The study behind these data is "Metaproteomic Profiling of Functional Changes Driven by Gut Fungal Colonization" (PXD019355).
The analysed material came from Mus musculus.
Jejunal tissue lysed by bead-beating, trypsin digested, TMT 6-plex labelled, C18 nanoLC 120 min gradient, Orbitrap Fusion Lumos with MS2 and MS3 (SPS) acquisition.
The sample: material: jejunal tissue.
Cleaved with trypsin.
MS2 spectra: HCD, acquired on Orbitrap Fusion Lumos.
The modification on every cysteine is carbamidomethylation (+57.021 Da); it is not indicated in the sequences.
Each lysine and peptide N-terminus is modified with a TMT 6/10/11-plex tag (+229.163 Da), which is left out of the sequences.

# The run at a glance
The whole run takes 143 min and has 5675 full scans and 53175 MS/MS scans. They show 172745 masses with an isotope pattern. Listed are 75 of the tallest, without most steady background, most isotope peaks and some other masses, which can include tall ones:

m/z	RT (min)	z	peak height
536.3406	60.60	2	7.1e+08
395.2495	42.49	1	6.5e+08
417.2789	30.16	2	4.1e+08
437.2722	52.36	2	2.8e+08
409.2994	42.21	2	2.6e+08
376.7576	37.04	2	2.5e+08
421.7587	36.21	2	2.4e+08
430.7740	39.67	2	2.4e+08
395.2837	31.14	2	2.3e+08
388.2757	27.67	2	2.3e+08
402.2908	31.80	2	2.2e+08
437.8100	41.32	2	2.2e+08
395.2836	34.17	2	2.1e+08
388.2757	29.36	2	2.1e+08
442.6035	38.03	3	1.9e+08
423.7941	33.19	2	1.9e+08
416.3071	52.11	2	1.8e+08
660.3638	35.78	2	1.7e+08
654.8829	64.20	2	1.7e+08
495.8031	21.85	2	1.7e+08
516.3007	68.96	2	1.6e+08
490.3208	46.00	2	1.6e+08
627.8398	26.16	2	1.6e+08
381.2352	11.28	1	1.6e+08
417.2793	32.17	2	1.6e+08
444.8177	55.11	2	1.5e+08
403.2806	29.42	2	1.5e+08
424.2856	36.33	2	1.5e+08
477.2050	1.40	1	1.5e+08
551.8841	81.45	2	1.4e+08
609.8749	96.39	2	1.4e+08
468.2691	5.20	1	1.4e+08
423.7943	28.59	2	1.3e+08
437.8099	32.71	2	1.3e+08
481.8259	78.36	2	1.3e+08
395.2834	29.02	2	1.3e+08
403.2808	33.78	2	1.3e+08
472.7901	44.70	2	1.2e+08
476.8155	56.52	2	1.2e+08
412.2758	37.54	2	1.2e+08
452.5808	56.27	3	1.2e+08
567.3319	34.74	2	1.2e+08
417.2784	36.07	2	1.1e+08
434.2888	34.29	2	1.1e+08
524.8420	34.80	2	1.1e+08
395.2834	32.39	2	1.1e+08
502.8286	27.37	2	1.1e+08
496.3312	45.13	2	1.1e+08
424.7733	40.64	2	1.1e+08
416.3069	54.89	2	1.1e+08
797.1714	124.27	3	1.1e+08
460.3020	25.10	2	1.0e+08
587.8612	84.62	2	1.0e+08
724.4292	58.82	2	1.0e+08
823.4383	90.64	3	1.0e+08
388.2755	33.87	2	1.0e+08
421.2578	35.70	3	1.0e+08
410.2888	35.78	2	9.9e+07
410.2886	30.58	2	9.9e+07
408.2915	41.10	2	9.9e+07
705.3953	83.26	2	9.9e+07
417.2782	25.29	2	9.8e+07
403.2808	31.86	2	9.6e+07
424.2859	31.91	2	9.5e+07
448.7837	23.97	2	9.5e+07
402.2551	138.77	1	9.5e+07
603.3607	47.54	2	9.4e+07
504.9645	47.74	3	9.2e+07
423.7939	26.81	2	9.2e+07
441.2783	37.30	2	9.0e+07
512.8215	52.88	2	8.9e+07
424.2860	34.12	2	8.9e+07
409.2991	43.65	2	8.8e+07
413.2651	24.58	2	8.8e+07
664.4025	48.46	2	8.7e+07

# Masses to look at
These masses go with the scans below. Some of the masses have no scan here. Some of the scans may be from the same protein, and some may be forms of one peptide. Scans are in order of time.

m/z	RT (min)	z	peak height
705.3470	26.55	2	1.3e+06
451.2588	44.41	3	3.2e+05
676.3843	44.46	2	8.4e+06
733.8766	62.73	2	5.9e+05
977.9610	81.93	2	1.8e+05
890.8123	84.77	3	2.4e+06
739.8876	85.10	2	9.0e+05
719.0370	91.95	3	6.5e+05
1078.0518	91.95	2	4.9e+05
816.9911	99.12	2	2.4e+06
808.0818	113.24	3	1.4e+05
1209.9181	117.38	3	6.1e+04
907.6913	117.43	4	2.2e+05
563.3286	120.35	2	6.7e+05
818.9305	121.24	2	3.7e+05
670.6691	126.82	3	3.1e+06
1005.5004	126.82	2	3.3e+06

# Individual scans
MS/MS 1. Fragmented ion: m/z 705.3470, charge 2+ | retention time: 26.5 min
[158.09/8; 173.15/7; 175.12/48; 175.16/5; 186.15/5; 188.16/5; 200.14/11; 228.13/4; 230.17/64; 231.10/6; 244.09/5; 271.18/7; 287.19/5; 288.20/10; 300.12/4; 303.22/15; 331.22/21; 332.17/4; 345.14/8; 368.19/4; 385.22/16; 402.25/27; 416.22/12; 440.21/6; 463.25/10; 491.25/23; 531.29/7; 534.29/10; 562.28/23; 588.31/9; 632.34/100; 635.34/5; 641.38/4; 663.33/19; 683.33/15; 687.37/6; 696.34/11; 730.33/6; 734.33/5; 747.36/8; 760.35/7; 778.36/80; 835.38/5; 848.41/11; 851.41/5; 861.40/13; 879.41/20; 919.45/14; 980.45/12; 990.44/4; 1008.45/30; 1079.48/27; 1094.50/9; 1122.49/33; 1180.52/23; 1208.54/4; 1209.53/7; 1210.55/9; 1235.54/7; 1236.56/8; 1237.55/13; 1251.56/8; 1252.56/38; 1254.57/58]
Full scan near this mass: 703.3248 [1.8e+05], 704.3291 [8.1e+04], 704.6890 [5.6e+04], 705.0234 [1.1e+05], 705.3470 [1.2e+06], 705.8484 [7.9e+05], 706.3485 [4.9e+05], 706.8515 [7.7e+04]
ID: TCATDTENIR
Confidence: very high
Ions assigned: 158.09 is y1-NH3+, 175.12 is y1+, 200.14 is internal NI-CO, 228.13 is internal NI, 230.17 is whole tag, 231.10 is internal TE, 244.09 is internal EN, 271.18 is y2-NH3+, 288.20 is y2+, 303.22 is a1+, 331.22 is b1+, 345.14 is internal TEN, 385.22 is y3-NH3+, 402.25 is y3+, 463.25 is a2+, 491.25 is b2+, 531.29 is y4+, 534.29 is a3+, 562.28 is b3+, 632.34 is y5+, 635.34 is a4+, 663.33 is b4+, 696.34 is parent-H2O++, 730.33 is y6-NH3+, 747.36 is y6+, 760.35 is b5-H2O+, 778.36 is b5+, 848.41 is y7+, 851.41 is a6+, 861.40 is b6-H2O+, 879.41 is b6+, 919.45 is y8+, 980.45 is a7+, 990.44 is b7-H2O+, 1008.45 is b7+, 1079.48 is y9+, 1094.50 is a8+, 1122.49 is b8+

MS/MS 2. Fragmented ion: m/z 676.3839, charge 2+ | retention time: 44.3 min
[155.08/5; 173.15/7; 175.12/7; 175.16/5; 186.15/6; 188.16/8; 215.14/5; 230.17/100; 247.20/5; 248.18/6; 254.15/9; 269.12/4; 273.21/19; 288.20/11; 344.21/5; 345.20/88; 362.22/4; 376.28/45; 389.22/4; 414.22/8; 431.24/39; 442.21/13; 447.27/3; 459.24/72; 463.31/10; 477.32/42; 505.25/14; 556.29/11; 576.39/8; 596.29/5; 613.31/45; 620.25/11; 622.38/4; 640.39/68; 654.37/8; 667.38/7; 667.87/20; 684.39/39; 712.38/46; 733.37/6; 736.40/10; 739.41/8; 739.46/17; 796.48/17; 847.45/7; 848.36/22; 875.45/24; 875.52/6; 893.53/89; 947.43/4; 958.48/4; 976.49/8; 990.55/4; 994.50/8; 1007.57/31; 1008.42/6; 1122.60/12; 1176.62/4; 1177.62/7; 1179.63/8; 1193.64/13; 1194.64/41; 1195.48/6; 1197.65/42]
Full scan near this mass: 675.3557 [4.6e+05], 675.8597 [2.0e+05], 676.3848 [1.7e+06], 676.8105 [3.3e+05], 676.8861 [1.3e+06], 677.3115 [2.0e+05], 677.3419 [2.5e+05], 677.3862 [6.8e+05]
ID: DNPGVYTK
Confidence: very high
Ions assigned: 155.08 is internal PG, 230.17 is whole tag, 254.15 is internal PGV, 269.12 is internal NPG, 345.20 is b1+, 376.28 is y1+, 431.24 is a2+, 442.21 is b2-NH3+, 447.27 is y6++, 459.24 is b2+, 477.32 is y2+, 556.29 is b3+, 596.29 is b4-NH3+, 613.31 is b4+, 622.38 is y3-H2O+, 640.39 is y3+, 667.38 is parent-H2O++, 667.87 is parent-NH3++, 684.39 is a5+, 712.38 is b5+, 739.46 is y4+, 796.48 is y5+, 847.45 is a6+, 875.45 is b6+, 875.52 is y6-H2O+, 893.53 is y6+, 958.48 is b7-H2O+, 976.49 is b7+, 990.55 is y7-NH3+, 1007.57 is y7+

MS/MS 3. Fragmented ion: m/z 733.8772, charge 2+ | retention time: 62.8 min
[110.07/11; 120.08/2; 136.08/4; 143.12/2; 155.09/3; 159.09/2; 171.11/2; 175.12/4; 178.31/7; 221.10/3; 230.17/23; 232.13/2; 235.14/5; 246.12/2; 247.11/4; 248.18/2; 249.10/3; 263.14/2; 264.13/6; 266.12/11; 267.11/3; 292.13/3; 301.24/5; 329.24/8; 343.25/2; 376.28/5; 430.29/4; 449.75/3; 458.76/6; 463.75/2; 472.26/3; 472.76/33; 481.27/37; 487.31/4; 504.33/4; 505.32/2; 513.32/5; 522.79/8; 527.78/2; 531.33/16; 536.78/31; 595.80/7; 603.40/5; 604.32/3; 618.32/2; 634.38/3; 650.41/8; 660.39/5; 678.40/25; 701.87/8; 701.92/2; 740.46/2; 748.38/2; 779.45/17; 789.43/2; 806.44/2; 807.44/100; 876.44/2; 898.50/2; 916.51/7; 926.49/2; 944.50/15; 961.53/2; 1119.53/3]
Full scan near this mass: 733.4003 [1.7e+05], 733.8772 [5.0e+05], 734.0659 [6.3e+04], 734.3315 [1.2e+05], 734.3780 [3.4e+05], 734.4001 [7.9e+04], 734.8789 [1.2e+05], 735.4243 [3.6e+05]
ID: VTTFEHQYVN
Confidence: very high
Ions assigned: 110.07 is imm. H, 120.08 is imm. F, 136.08 is imm. Y, 230.17 is whole tag, 232.13 is y2+, 235.14 is internal YV-CO, 249.10 is internal EH-H2O, 263.14 is internal YV, 264.13 is internal QY-CO, 266.12 is internal HQ, 267.11 is internal EH, 292.13 is internal QY, 301.24 is a1+, 329.24 is b1+, 430.29 is b2+, 463.75 is b6-H2O++, 472.76 is b6++, 513.32 is b3-H2O+, 527.78 is b7-H2O++, 531.33 is b3+, 536.78 is b7++, 618.32 is b8++, 650.41 is a4+, 660.39 is b4-H2O+, 678.40 is b4+, 779.45 is a5+, 789.43 is b5-H2O+, 807.44 is b5+, 916.51 is a6+, 926.49 is b6-H2O+, 944.50 is b6+

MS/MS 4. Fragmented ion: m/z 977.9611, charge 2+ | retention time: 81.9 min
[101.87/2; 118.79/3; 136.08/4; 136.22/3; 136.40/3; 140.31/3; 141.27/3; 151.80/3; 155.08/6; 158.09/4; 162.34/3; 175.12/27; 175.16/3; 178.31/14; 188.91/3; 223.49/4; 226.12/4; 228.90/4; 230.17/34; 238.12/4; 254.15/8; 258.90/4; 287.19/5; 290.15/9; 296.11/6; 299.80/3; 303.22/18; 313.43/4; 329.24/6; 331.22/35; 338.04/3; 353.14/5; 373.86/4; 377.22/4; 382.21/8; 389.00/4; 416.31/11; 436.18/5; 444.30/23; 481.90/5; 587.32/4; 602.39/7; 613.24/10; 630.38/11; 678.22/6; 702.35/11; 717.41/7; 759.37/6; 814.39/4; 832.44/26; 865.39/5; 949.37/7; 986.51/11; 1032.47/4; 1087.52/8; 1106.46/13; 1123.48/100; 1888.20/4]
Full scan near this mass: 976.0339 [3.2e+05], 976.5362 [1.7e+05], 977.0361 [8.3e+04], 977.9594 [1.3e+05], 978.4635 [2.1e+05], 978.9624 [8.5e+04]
ID: TLWSDPGVQECYDR
Confidence: very high
Ions assigned: 136.08 is imm. Y, 155.08 is internal PG, 158.09 is y1-NH3+, 175.12 is y1+, 230.17 is whole tag, 254.15 is internal PGV, 290.15 is y2+, 303.22 is a1+, 331.22 is b1+, 382.21 is internal PGVQ, 416.31 is a2+, 436.18 is y3-NH3+, 444.30 is b2+, 602.39 is a3+, 613.24 is y4+, 630.38 is b3+, 717.41 is b4+, 832.44 is b5+, 986.51 is b7+, 1106.46 is y9-NH3+, 1123.48 is y9+

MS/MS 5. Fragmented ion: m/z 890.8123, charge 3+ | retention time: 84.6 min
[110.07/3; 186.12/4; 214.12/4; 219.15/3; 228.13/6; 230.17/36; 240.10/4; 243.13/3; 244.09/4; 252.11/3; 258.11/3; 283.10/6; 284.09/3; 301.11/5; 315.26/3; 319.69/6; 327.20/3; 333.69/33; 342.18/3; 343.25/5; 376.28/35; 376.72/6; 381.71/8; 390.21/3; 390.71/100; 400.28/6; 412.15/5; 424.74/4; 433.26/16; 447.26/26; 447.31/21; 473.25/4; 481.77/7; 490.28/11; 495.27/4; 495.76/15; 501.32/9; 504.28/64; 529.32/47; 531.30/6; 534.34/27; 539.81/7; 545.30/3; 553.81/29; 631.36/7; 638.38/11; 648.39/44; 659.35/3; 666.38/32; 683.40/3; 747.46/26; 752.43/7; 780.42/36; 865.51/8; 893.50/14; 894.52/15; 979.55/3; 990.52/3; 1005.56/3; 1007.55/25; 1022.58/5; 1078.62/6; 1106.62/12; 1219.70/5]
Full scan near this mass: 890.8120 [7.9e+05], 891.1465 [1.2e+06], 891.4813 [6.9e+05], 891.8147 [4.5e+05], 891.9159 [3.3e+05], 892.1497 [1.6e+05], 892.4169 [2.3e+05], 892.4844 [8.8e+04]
ID: LGEHNINVLEGNEQFVNSAK
Confidence: very high
Ions assigned: 110.07 is imm. H, 186.12 is internal NV-CO, 214.12 is internal NV, 228.13 is internal NI, 230.17 is whole tag, 240.10 is internal EQ-H2O, 243.13 is internal LE, 244.09 is internal NE, 252.11 is internal HN, 258.11 is internal EQ, 283.10 is internal EGN-H2O, 301.11 is internal EGN, 315.26 is a1+, 327.20 is internal INV, 333.69 is b4++, 342.18 is internal NIN, 343.25 is b1+, 376.28 is y1+, 381.71 is b5-H2O++, 390.71 is b5++, 400.28 is b2+, 447.26 is b6++, 447.31 is y2+, 495.27 is b7-H2O++, 495.76 is b7-NH3++, 501.32 is a3+, 504.28 is b7++, 529.32 is b3+, 534.34 is y3+, 545.30 is b8-NH3++, 553.81 is b8++, 631.36 is y4-NH3+, 638.38 is a4+, 648.39 is y4+, 666.38 is b4+, 747.46 is y5+, 752.43 is a5+, 780.42 is b5+, 865.51 is a6+, 893.50 is b6+, 894.52 is y6+, 979.55 is a7+, 990.52 is b7-NH3+, 1005.56 is y7-NH3+, 1007.55 is b7+, 1022.58 is y7+, 1078.62 is a8+, 1106.62 is b8+, 1219.70 is b9+

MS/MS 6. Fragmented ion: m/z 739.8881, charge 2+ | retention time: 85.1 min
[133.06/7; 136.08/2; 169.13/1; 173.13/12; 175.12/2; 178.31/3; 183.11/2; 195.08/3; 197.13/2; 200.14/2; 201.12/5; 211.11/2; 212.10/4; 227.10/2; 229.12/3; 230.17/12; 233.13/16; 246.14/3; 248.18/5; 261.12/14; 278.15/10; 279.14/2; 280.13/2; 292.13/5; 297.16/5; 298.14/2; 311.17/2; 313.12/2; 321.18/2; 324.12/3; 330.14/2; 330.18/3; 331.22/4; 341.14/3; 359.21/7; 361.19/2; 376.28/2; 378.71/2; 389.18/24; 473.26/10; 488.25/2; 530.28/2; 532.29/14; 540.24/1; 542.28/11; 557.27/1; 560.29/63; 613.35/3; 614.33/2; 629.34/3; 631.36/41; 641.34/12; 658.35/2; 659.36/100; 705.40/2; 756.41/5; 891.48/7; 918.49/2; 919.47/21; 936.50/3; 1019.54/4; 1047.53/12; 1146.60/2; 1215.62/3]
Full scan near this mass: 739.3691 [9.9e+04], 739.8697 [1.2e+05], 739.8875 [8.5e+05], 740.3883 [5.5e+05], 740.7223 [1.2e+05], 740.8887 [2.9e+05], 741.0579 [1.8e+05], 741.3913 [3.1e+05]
ID: ENSVPYQVSLN
Confidence: very high
Ions assigned: 133.06 is y1+, 136.08 is imm. Y, 169.13 is internal VP-CO, 173.13 is internal SL-CO, 183.11 is internal SL-H2O, 197.13 is internal VP, 201.12 is internal SL, 229.12 is y2-NH3+, 230.17 is whole tag, 233.13 is internal PY-CO, 246.14 is y2+, 261.12 is internal PY, 292.13 is internal YQ, 331.22 is a1+, 359.21 is b1+, 389.18 is internal PYQ, 473.26 is b2+, 488.25 is internal VPYQ, 532.29 is a3+, 542.28 is b3-H2O+, 560.29 is b3+, 631.36 is a4+, 641.34 is b4-H2O+, 659.36 is b4+, 756.41 is b5+, 891.48 is a6+, 919.47 is b6+, 1019.54 is a7+, 1047.53 is b7+, 1146.60 is b8+, 1215.62 is b9-H2O+

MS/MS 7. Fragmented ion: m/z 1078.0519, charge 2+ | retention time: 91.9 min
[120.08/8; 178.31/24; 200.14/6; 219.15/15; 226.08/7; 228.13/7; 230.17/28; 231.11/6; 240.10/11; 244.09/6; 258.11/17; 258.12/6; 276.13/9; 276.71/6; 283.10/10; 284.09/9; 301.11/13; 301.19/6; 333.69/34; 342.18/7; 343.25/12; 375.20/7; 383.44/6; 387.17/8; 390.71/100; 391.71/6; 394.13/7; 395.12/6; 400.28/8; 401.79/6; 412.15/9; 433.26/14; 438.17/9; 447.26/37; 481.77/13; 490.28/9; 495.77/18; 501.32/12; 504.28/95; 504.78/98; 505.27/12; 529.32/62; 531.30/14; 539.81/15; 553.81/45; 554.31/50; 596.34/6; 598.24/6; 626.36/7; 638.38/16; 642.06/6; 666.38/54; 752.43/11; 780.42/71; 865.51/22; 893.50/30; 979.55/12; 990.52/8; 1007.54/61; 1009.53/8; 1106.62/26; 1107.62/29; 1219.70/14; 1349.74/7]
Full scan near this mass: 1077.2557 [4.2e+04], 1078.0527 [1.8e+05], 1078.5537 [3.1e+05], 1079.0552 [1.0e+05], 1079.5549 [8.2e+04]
Relative to scan 5, this peptide measures about 515.33 Da lighter. Shared peaks include scan 5's b3+, b4+, b5+, b6+, b7+, b8+, b8++ and b9+.
ID: LGEHNINVLEGNEQFVN
Confidence: very high
Ions assigned: 120.08 is imm. F, 230.17 is whole tag, 283.10 is internal EGN-H2O, 301.11 is internal EGN, 342.18 is internal NIN, 343.25 is b1+, 375.20 is internal QFV, 400.28 is b2+, 438.17 is internal GEHN, 501.32 is a3+, 529.32 is b3+, 553.81 is b8++, 554.31 is b8++ iso1, 638.38 is a4+, 666.38 is b4+, 752.43 is a5+, 780.42 is b5+, 865.51 is a6+, 893.50 is b6+, 979.55 is a7+, 990.52 is b7-NH3+, 1007.54 is b7+, 1106.62 is b8+, 1107.62 is b8+ iso1, 1219.70 is b9+

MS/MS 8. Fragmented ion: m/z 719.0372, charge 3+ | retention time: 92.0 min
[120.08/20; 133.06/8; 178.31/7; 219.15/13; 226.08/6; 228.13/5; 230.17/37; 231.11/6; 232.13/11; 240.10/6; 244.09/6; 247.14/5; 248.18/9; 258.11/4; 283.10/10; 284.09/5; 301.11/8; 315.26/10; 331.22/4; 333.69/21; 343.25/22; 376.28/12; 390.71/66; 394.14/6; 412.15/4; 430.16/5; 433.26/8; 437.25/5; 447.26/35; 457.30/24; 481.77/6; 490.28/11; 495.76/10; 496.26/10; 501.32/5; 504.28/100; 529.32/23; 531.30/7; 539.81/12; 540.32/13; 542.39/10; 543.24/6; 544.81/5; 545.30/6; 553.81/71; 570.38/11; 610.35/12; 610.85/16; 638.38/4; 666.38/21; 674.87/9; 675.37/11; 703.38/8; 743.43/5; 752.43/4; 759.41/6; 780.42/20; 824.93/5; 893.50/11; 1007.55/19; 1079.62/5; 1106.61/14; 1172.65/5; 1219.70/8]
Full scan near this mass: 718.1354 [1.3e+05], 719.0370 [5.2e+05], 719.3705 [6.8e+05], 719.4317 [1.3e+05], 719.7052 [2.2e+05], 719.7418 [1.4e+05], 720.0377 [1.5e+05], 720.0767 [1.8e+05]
The same neutral mass as scan 7, in a different charge state and at about the same time. Shared peaks include that scan's b3+, b4+, b5+, b6+, b7+, b8+, b8++ and b9+.
ID: LGEHNINVLEGNEQFVN
Confidence: very high
Ions assigned: 120.08 is imm. F, 133.06 is y1+, 219.15 is internal FV-CO, 226.08 is internal NE-H2O, 228.13 is internal NI, 230.17 is whole tag, 232.13 is y2+, 240.10 is internal EQ-H2O, 244.09 is internal NE, 247.14 is internal FV, 258.11 is internal EQ, 283.10 is internal EGN-H2O, 301.11 is internal EGN, 315.26 is a1+, 333.69 is b4++, 343.25 is b1+, 390.71 is b5++, 430.16 is internal EGNE, 447.26 is b6++, 495.76 is b7-NH3++, 496.26 is b7-NH3++ iso1, 501.32 is a3+, 504.28 is b7++, 529.32 is b3+, 544.81 is b8-H2O++, 545.30 is b8-NH3++, 553.81 is b8++, 610.35 is b9++, 610.85 is b9++ iso1, 638.38 is a4+, 666.38 is b4+, 674.87 is b10++, 675.37 is b10++ iso1, 703.38 is b11++, 752.43 is a5+, 780.42 is b5+, 824.93 is b13++, 893.50 is b6+, 1007.55 is b7+, 1106.61 is b8+, 1219.70 is b9+

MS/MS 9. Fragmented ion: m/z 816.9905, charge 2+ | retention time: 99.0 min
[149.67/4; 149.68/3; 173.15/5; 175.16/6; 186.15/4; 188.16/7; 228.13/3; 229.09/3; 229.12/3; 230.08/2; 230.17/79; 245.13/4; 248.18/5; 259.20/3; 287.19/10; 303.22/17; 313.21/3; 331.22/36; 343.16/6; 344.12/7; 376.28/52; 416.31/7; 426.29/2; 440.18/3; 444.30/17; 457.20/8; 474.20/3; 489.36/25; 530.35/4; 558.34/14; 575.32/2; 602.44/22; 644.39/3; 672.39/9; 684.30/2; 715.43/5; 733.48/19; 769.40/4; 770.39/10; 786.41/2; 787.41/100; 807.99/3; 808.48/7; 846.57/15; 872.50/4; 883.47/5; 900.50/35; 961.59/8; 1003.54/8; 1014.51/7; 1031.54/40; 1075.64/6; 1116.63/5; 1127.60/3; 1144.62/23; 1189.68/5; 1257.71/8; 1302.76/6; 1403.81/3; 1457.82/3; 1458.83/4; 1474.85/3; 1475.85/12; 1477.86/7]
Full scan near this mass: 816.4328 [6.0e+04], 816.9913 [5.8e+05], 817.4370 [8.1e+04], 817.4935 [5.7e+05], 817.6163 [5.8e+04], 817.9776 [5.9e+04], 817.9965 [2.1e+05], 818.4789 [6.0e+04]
ID: TLNNDIMLIK
Confidence: moderate
Runners-up: TLNNDIMLLK, very low
The sequence fits with Ile and with Leu.
Ions assigned for the leading candidate: 228.13 is internal LN, 229.09 is internal NN, 229.12 is internal DI, 230.08 is internal ND, 230.17 is whole tag, 245.13 is internal IM, 303.22 is a1+, 331.22 is b1+, 343.16 is internal NDI, 344.12 is internal NND, 376.28 is y1+, 416.31 is a2+, 426.29 is b2-H2O+, 444.30 is b2+, 457.20 is internal LNND, 474.20 is internal NDIM, 489.36 is y2+, 530.35 is a3+, 558.34 is b3+, 602.44 is y3+, 644.39 is a4+, 672.39 is b4+, 733.48 is y4+, 769.40 is b5-H2O+, 770.39 is b5-NH3+, 787.41 is b5+, 807.99 is parent-H2O++, 808.48 is parent-NH3++, 846.57 is y5+, 872.50 is a6+, 883.47 is b6-NH3+, 900.50 is b6+, 961.59 is y6+, 1003.54 is a7+, 1014.51 is b7-NH3+, 1031.54 is b7+, 1075.64 is y7+, 1116.63 is a8+, 1127.60 is b8-NH3+, 1144.62 is b8+, 1189.68 is y8+, 1257.71 is b9+, 1302.76 is y9+

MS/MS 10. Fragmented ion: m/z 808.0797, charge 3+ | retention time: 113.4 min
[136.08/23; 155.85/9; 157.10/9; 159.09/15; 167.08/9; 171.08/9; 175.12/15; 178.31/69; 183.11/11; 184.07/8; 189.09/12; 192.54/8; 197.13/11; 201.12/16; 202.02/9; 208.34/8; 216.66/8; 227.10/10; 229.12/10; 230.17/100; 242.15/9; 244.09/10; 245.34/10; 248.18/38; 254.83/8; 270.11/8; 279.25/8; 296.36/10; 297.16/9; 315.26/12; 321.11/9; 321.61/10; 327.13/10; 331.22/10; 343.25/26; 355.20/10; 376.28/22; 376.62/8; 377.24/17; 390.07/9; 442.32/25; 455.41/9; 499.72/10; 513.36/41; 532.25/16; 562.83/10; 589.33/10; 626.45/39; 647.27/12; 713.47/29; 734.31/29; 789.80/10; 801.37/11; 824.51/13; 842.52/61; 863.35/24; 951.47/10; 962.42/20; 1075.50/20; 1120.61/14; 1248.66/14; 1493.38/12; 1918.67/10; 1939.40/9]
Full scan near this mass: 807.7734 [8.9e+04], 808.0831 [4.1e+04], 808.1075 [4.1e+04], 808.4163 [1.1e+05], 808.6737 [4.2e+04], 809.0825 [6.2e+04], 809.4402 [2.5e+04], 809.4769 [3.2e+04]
ID: LVALSEYDQVLVESDNENR
Confidence: very high
Ions assigned: 136.08 is imm. Y, 175.12 is y1+, 183.11 is internal LS-H2O, 201.12 is internal LS, 229.12 is internal VE, 230.17 is whole tag, 244.09 is internal DQ, 315.26 is a1+, 343.25 is b1+, 442.32 is b2+, 513.36 is b3+, 532.25 is y4+, 626.45 is b4+, 647.27 is y5+, 713.47 is b5+, 734.31 is y6+, 824.51 is b6-H2O+, 842.52 is b6+, 863.35 is y7+, 962.42 is y8+, 1075.50 is y9+, 1120.61 is b8+, 1248.66 is b9+

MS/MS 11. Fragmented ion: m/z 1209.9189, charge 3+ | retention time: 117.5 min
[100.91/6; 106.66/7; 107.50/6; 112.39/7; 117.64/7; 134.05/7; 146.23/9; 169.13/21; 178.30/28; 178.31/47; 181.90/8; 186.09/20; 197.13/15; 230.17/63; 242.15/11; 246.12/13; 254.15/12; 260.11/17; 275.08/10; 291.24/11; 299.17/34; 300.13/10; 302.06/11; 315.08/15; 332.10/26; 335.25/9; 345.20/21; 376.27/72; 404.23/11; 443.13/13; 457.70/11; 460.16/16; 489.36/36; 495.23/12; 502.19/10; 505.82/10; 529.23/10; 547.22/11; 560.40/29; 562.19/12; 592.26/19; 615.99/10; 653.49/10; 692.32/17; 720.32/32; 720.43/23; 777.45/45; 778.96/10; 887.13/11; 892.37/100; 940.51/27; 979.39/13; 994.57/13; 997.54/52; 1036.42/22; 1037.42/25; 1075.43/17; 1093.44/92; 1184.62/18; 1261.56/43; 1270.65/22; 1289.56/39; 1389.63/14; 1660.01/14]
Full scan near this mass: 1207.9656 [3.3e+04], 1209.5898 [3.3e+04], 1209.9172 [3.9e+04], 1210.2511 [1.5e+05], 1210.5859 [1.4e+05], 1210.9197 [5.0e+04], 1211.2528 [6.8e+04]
ID: DSCQGDSGGPVVCNGQLQGIVSWGYGCALK
Confidence: very high
Ions assigned: 169.13 is internal PV-CO, 186.09 is internal QG, 197.13 is internal PV, 230.17 is whole tag, 242.15 is internal QL, 254.15 is internal GPV, 260.11 is internal VC, 275.08 is internal CN, 299.17 is internal GQL, 300.13 is internal NGQ, 332.10 is internal CNG, 345.20 is b1+, 376.27 is y1+, 404.23 is a2+, 460.16 is internal CNGQ, 489.36 is y2+, 560.40 is y3+, 592.26 is b3+, 692.32 is a4+, 720.32 is b4+, 720.43 is y4+, 777.45 is y5+, 892.37 is b6+, 940.51 is y6+, 979.39 is b7+, 997.54 is y7+, 1036.42 is b8+, 1037.42 is b8+ iso1, 1075.43 is b9-H2O+, 1093.44 is b9+, 1261.56 is a11+, 1270.65 is y9+, 1289.56 is b11+

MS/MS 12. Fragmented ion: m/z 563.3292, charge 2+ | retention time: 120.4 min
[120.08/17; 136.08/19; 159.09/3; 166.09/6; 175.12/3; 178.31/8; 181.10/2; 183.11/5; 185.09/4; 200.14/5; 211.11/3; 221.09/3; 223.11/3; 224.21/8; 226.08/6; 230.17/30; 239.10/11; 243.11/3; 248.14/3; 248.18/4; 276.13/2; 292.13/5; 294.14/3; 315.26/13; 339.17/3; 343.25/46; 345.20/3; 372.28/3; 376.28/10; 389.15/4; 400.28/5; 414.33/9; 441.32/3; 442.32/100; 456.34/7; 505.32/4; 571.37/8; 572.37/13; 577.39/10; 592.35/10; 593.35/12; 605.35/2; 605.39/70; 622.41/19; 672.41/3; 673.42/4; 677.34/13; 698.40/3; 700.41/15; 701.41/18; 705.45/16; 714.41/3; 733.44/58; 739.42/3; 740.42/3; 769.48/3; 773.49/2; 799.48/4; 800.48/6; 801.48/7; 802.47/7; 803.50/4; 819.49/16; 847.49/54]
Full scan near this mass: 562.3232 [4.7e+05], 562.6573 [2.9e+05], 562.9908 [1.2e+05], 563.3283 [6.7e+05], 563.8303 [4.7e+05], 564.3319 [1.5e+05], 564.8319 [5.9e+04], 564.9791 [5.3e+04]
ID: LVYQNIF
Confidence: high
Ions assigned: 120.08 is imm. F, 136.08 is imm. Y, 166.09 is y1+, 230.17 is whole tag, 243.11 is internal QN, 292.13 is internal YQ, 315.26 is a1+, 343.25 is b1+, 414.33 is a2+, 442.32 is b2+, 577.39 is a3+, 605.39 is b3+, 705.45 is a4+, 733.44 is b4+, 819.49 is a5+, 847.49 is b5+

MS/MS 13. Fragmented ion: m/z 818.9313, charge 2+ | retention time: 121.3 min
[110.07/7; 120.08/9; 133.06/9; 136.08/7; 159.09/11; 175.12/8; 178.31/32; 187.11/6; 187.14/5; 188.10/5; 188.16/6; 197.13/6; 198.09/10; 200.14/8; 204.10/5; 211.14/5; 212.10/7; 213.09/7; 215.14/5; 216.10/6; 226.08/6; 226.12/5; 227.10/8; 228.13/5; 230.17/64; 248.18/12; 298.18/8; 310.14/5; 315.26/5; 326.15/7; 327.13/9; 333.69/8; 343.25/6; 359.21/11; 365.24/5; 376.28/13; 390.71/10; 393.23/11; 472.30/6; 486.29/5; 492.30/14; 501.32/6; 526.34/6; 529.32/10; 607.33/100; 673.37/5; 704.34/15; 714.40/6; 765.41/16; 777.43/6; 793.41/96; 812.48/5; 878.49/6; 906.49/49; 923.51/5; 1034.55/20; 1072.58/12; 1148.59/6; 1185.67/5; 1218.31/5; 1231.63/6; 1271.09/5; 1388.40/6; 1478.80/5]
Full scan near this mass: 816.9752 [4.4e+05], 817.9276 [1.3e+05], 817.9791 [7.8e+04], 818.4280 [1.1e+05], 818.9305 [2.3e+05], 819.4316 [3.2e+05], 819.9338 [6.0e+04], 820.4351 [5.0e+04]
ID: YVDWIQNTIAAN
Confidence: very high
Ions assigned: 133.06 is y1+, 136.08 is imm. Y, 159.09 is imm. W, 187.14 is internal TI-CO, 188.10 is internal NT-CO, 197.13 is internal TI-H2O, 198.09 is internal NT-H2O, 204.10 is y2+, 215.14 is internal TI, 216.10 is internal NT, 230.17 is whole tag, 365.24 is a1+, 393.23 is b1+, 492.30 is b2+, 607.33 is b3+, 765.41 is a4+, 793.41 is b4+, 878.49 is a5+, 906.49 is b5+, 1034.55 is b6+, 1148.59 is b7+, 1231.63 is b8-H2O+

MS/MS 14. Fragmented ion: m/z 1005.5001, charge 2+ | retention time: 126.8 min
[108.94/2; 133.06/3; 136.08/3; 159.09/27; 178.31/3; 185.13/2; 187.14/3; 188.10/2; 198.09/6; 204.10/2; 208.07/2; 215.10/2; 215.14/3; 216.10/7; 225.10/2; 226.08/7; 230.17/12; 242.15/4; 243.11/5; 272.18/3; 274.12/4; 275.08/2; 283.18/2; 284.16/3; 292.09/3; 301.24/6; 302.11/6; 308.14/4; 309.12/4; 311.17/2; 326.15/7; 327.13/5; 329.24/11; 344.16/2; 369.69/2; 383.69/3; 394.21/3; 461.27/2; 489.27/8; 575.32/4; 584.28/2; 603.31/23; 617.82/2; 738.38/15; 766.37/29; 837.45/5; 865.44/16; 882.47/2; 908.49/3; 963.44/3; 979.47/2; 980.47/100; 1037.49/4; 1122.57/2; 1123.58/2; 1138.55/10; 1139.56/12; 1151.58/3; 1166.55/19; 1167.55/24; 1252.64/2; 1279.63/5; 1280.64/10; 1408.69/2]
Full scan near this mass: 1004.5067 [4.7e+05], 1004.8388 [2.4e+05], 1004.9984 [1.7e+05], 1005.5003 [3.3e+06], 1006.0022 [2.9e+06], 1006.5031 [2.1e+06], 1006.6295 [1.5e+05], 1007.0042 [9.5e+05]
Relative to scan 13, the neutral mass is about 373.14 Da heavier. Recurring here: that scan's y1+ and y2+. Moved by the same mass: scan 13's b1+ to 766.37 (b4+ here), b2+ to 865.44 (b5+ here), b3+ to 980.47 (b6+ here), b4+ to 1166.55 (b7+ here), b5+ to 1279.63 (b8+ here).
ID: VCNYVDWIQNTIAAN
Confidence: very high
Ions assigned: 133.06 is y1+, 136.08 is imm. Y, 159.09 is imm. W, 185.13 is internal IA, 187.14 is internal TI-CO, 188.10 is internal NT-CO, 198.09 is internal NT-H2O, 204.10 is y2+, 215.10 is internal VD, 215.14 is internal TI, 216.10 is internal NT, 230.17 is whole tag, 242.15 is internal IQ, 243.11 is internal QN, 274.12 is internal DW-CO, 275.08 is internal CN, 301.24 is a1+, 302.11 is internal DW, 326.15 is internal QNT-H2O, 329.24 is b1+, 344.16 is internal QNT, 461.27 is a2+, 489.27 is b2+, 575.32 is a3+, 603.31 is b3+, 738.38 is a4+, 766.37 is b4+, 837.45 is a5+, 865.44 is b5+, 963.44 is b6-NH3+, 980.47 is b6+, 1138.55 is a7+, 1139.56 is a7+ iso1, 1166.55 is b7+, 1167.55 is b7+ iso1, 1279.63 is b8+

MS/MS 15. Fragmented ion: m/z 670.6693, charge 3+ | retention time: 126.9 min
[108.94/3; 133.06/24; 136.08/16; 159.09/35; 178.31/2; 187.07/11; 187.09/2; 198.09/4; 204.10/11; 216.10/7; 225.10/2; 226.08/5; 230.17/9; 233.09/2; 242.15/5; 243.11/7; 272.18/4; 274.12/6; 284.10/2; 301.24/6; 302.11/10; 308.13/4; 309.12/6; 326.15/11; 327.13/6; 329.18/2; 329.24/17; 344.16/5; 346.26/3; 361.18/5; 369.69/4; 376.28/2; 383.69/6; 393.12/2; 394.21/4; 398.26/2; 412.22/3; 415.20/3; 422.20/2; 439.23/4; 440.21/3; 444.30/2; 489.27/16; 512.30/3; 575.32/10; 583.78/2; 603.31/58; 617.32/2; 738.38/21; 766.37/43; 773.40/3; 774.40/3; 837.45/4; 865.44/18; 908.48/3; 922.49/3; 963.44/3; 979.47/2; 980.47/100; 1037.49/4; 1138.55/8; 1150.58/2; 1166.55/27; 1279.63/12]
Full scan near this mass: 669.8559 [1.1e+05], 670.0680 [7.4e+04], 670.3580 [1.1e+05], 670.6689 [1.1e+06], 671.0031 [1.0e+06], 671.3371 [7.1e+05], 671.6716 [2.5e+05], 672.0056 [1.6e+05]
The same neutral mass as scan 14, at another charge and at about the same time. Recurring here: that scan's b3+, b4+, b5+, b6+, b7+, b8+, y1+ and y2+.
ID: VCNYVDWIQNTIAAN
Confidence: high
Runners-up: VCNYVDWINQTIAAN, very low
These differ by one swap of neighbours.
Ions assigned for the leading candidate: 133.06 is y1+, 136.08 is imm. Y, 159.09 is imm. W, 187.07 is y2-NH3+, 198.09 is internal NT-H2O, 204.10 is y2+, 216.10 is internal NT, 230.17 is whole tag, 242.15 is internal IQ, 243.11 is internal QN, 274.12 is internal DW-CO, 301.24 is a1+, 302.11 is internal DW, 326.15 is internal QNT-H2O, 329.18 is internal NTI, 329.24 is b1+, 344.16 is internal QNT, 415.20 is internal DWI, 489.27 is b2+, 575.32 is a3+, 603.31 is b3+, 738.38 is a4+, 766.37 is b4+, 837.45 is a5+, 865.44 is b5+, 963.44 is b6-NH3+, 980.47 is b6+, 1138.55 is a7+, 1166.55 is b7+, 1279.63 is b8+

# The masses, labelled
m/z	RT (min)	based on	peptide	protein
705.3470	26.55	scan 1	TCATDTENIR	Gna11 (or a close relative)
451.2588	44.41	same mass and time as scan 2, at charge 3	DNPGVYTK	Try4 (or a close relative)
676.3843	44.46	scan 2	DNPGVYTK	Try4 (or a close relative)
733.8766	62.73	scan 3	VTTFEHQYVN	Gna11
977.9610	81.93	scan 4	TLWSDPGVQECYDR	Gna11
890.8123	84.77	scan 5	LGEHNINVLEGNEQFVNSAK	Try4 (or a close relative)
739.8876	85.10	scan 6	ENSVPYQVSLN	Try4
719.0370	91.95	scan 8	LGEHNINVLEGNEQFVN	Try4 (or a close relative)
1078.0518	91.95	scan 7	LGEHNINVLEGNEQFVN	Try4 (or a close relative)
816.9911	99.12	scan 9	TLNNDIMLIK (I or L uncertain)	Try4 (or a close relative)
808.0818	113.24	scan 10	LVALSEYDQVLVESDNENR	Gna11 (or a close relative)
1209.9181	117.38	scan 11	DSCQGDSGGPVVCNGQLQGIVSWGYGCALK	Try4 (or a close relative)
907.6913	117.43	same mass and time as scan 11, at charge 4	DSCQGDSGGPVVCNGQLQGIVSWGYGCALK	Try4 (or a close relative)
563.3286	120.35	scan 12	LVYQNIF	Gna11 (or a close relative)
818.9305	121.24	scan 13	YVDWIQNTIAAN	Try4
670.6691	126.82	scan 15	VCNYVDWIQNTIAAN	Try4
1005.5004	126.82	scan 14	VCNYVDWIQNTIAAN	Try4

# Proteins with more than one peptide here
- Scans 1, 3, 4, 10 and 12: 5 peptides of Guanine nucleotide-binding protein subunit alpha-11 (Gna11, P21278). These scans cover residues 78-84, 121-130, 134-147, 229-247 and 329-338 of its 359 residues. 3 of the peptides could also come from a close relative.
- Scans 2, 5, 6, 7, 8, 9, 11, 13, 14 and 15: 8 peptides of Trypsin-4 (Try4, Q9R0T7). These scans cover residues 32-42, 73-92, 103-112 and 194-246 of its 246 residues. 5 of the peptides could also come from a close relative.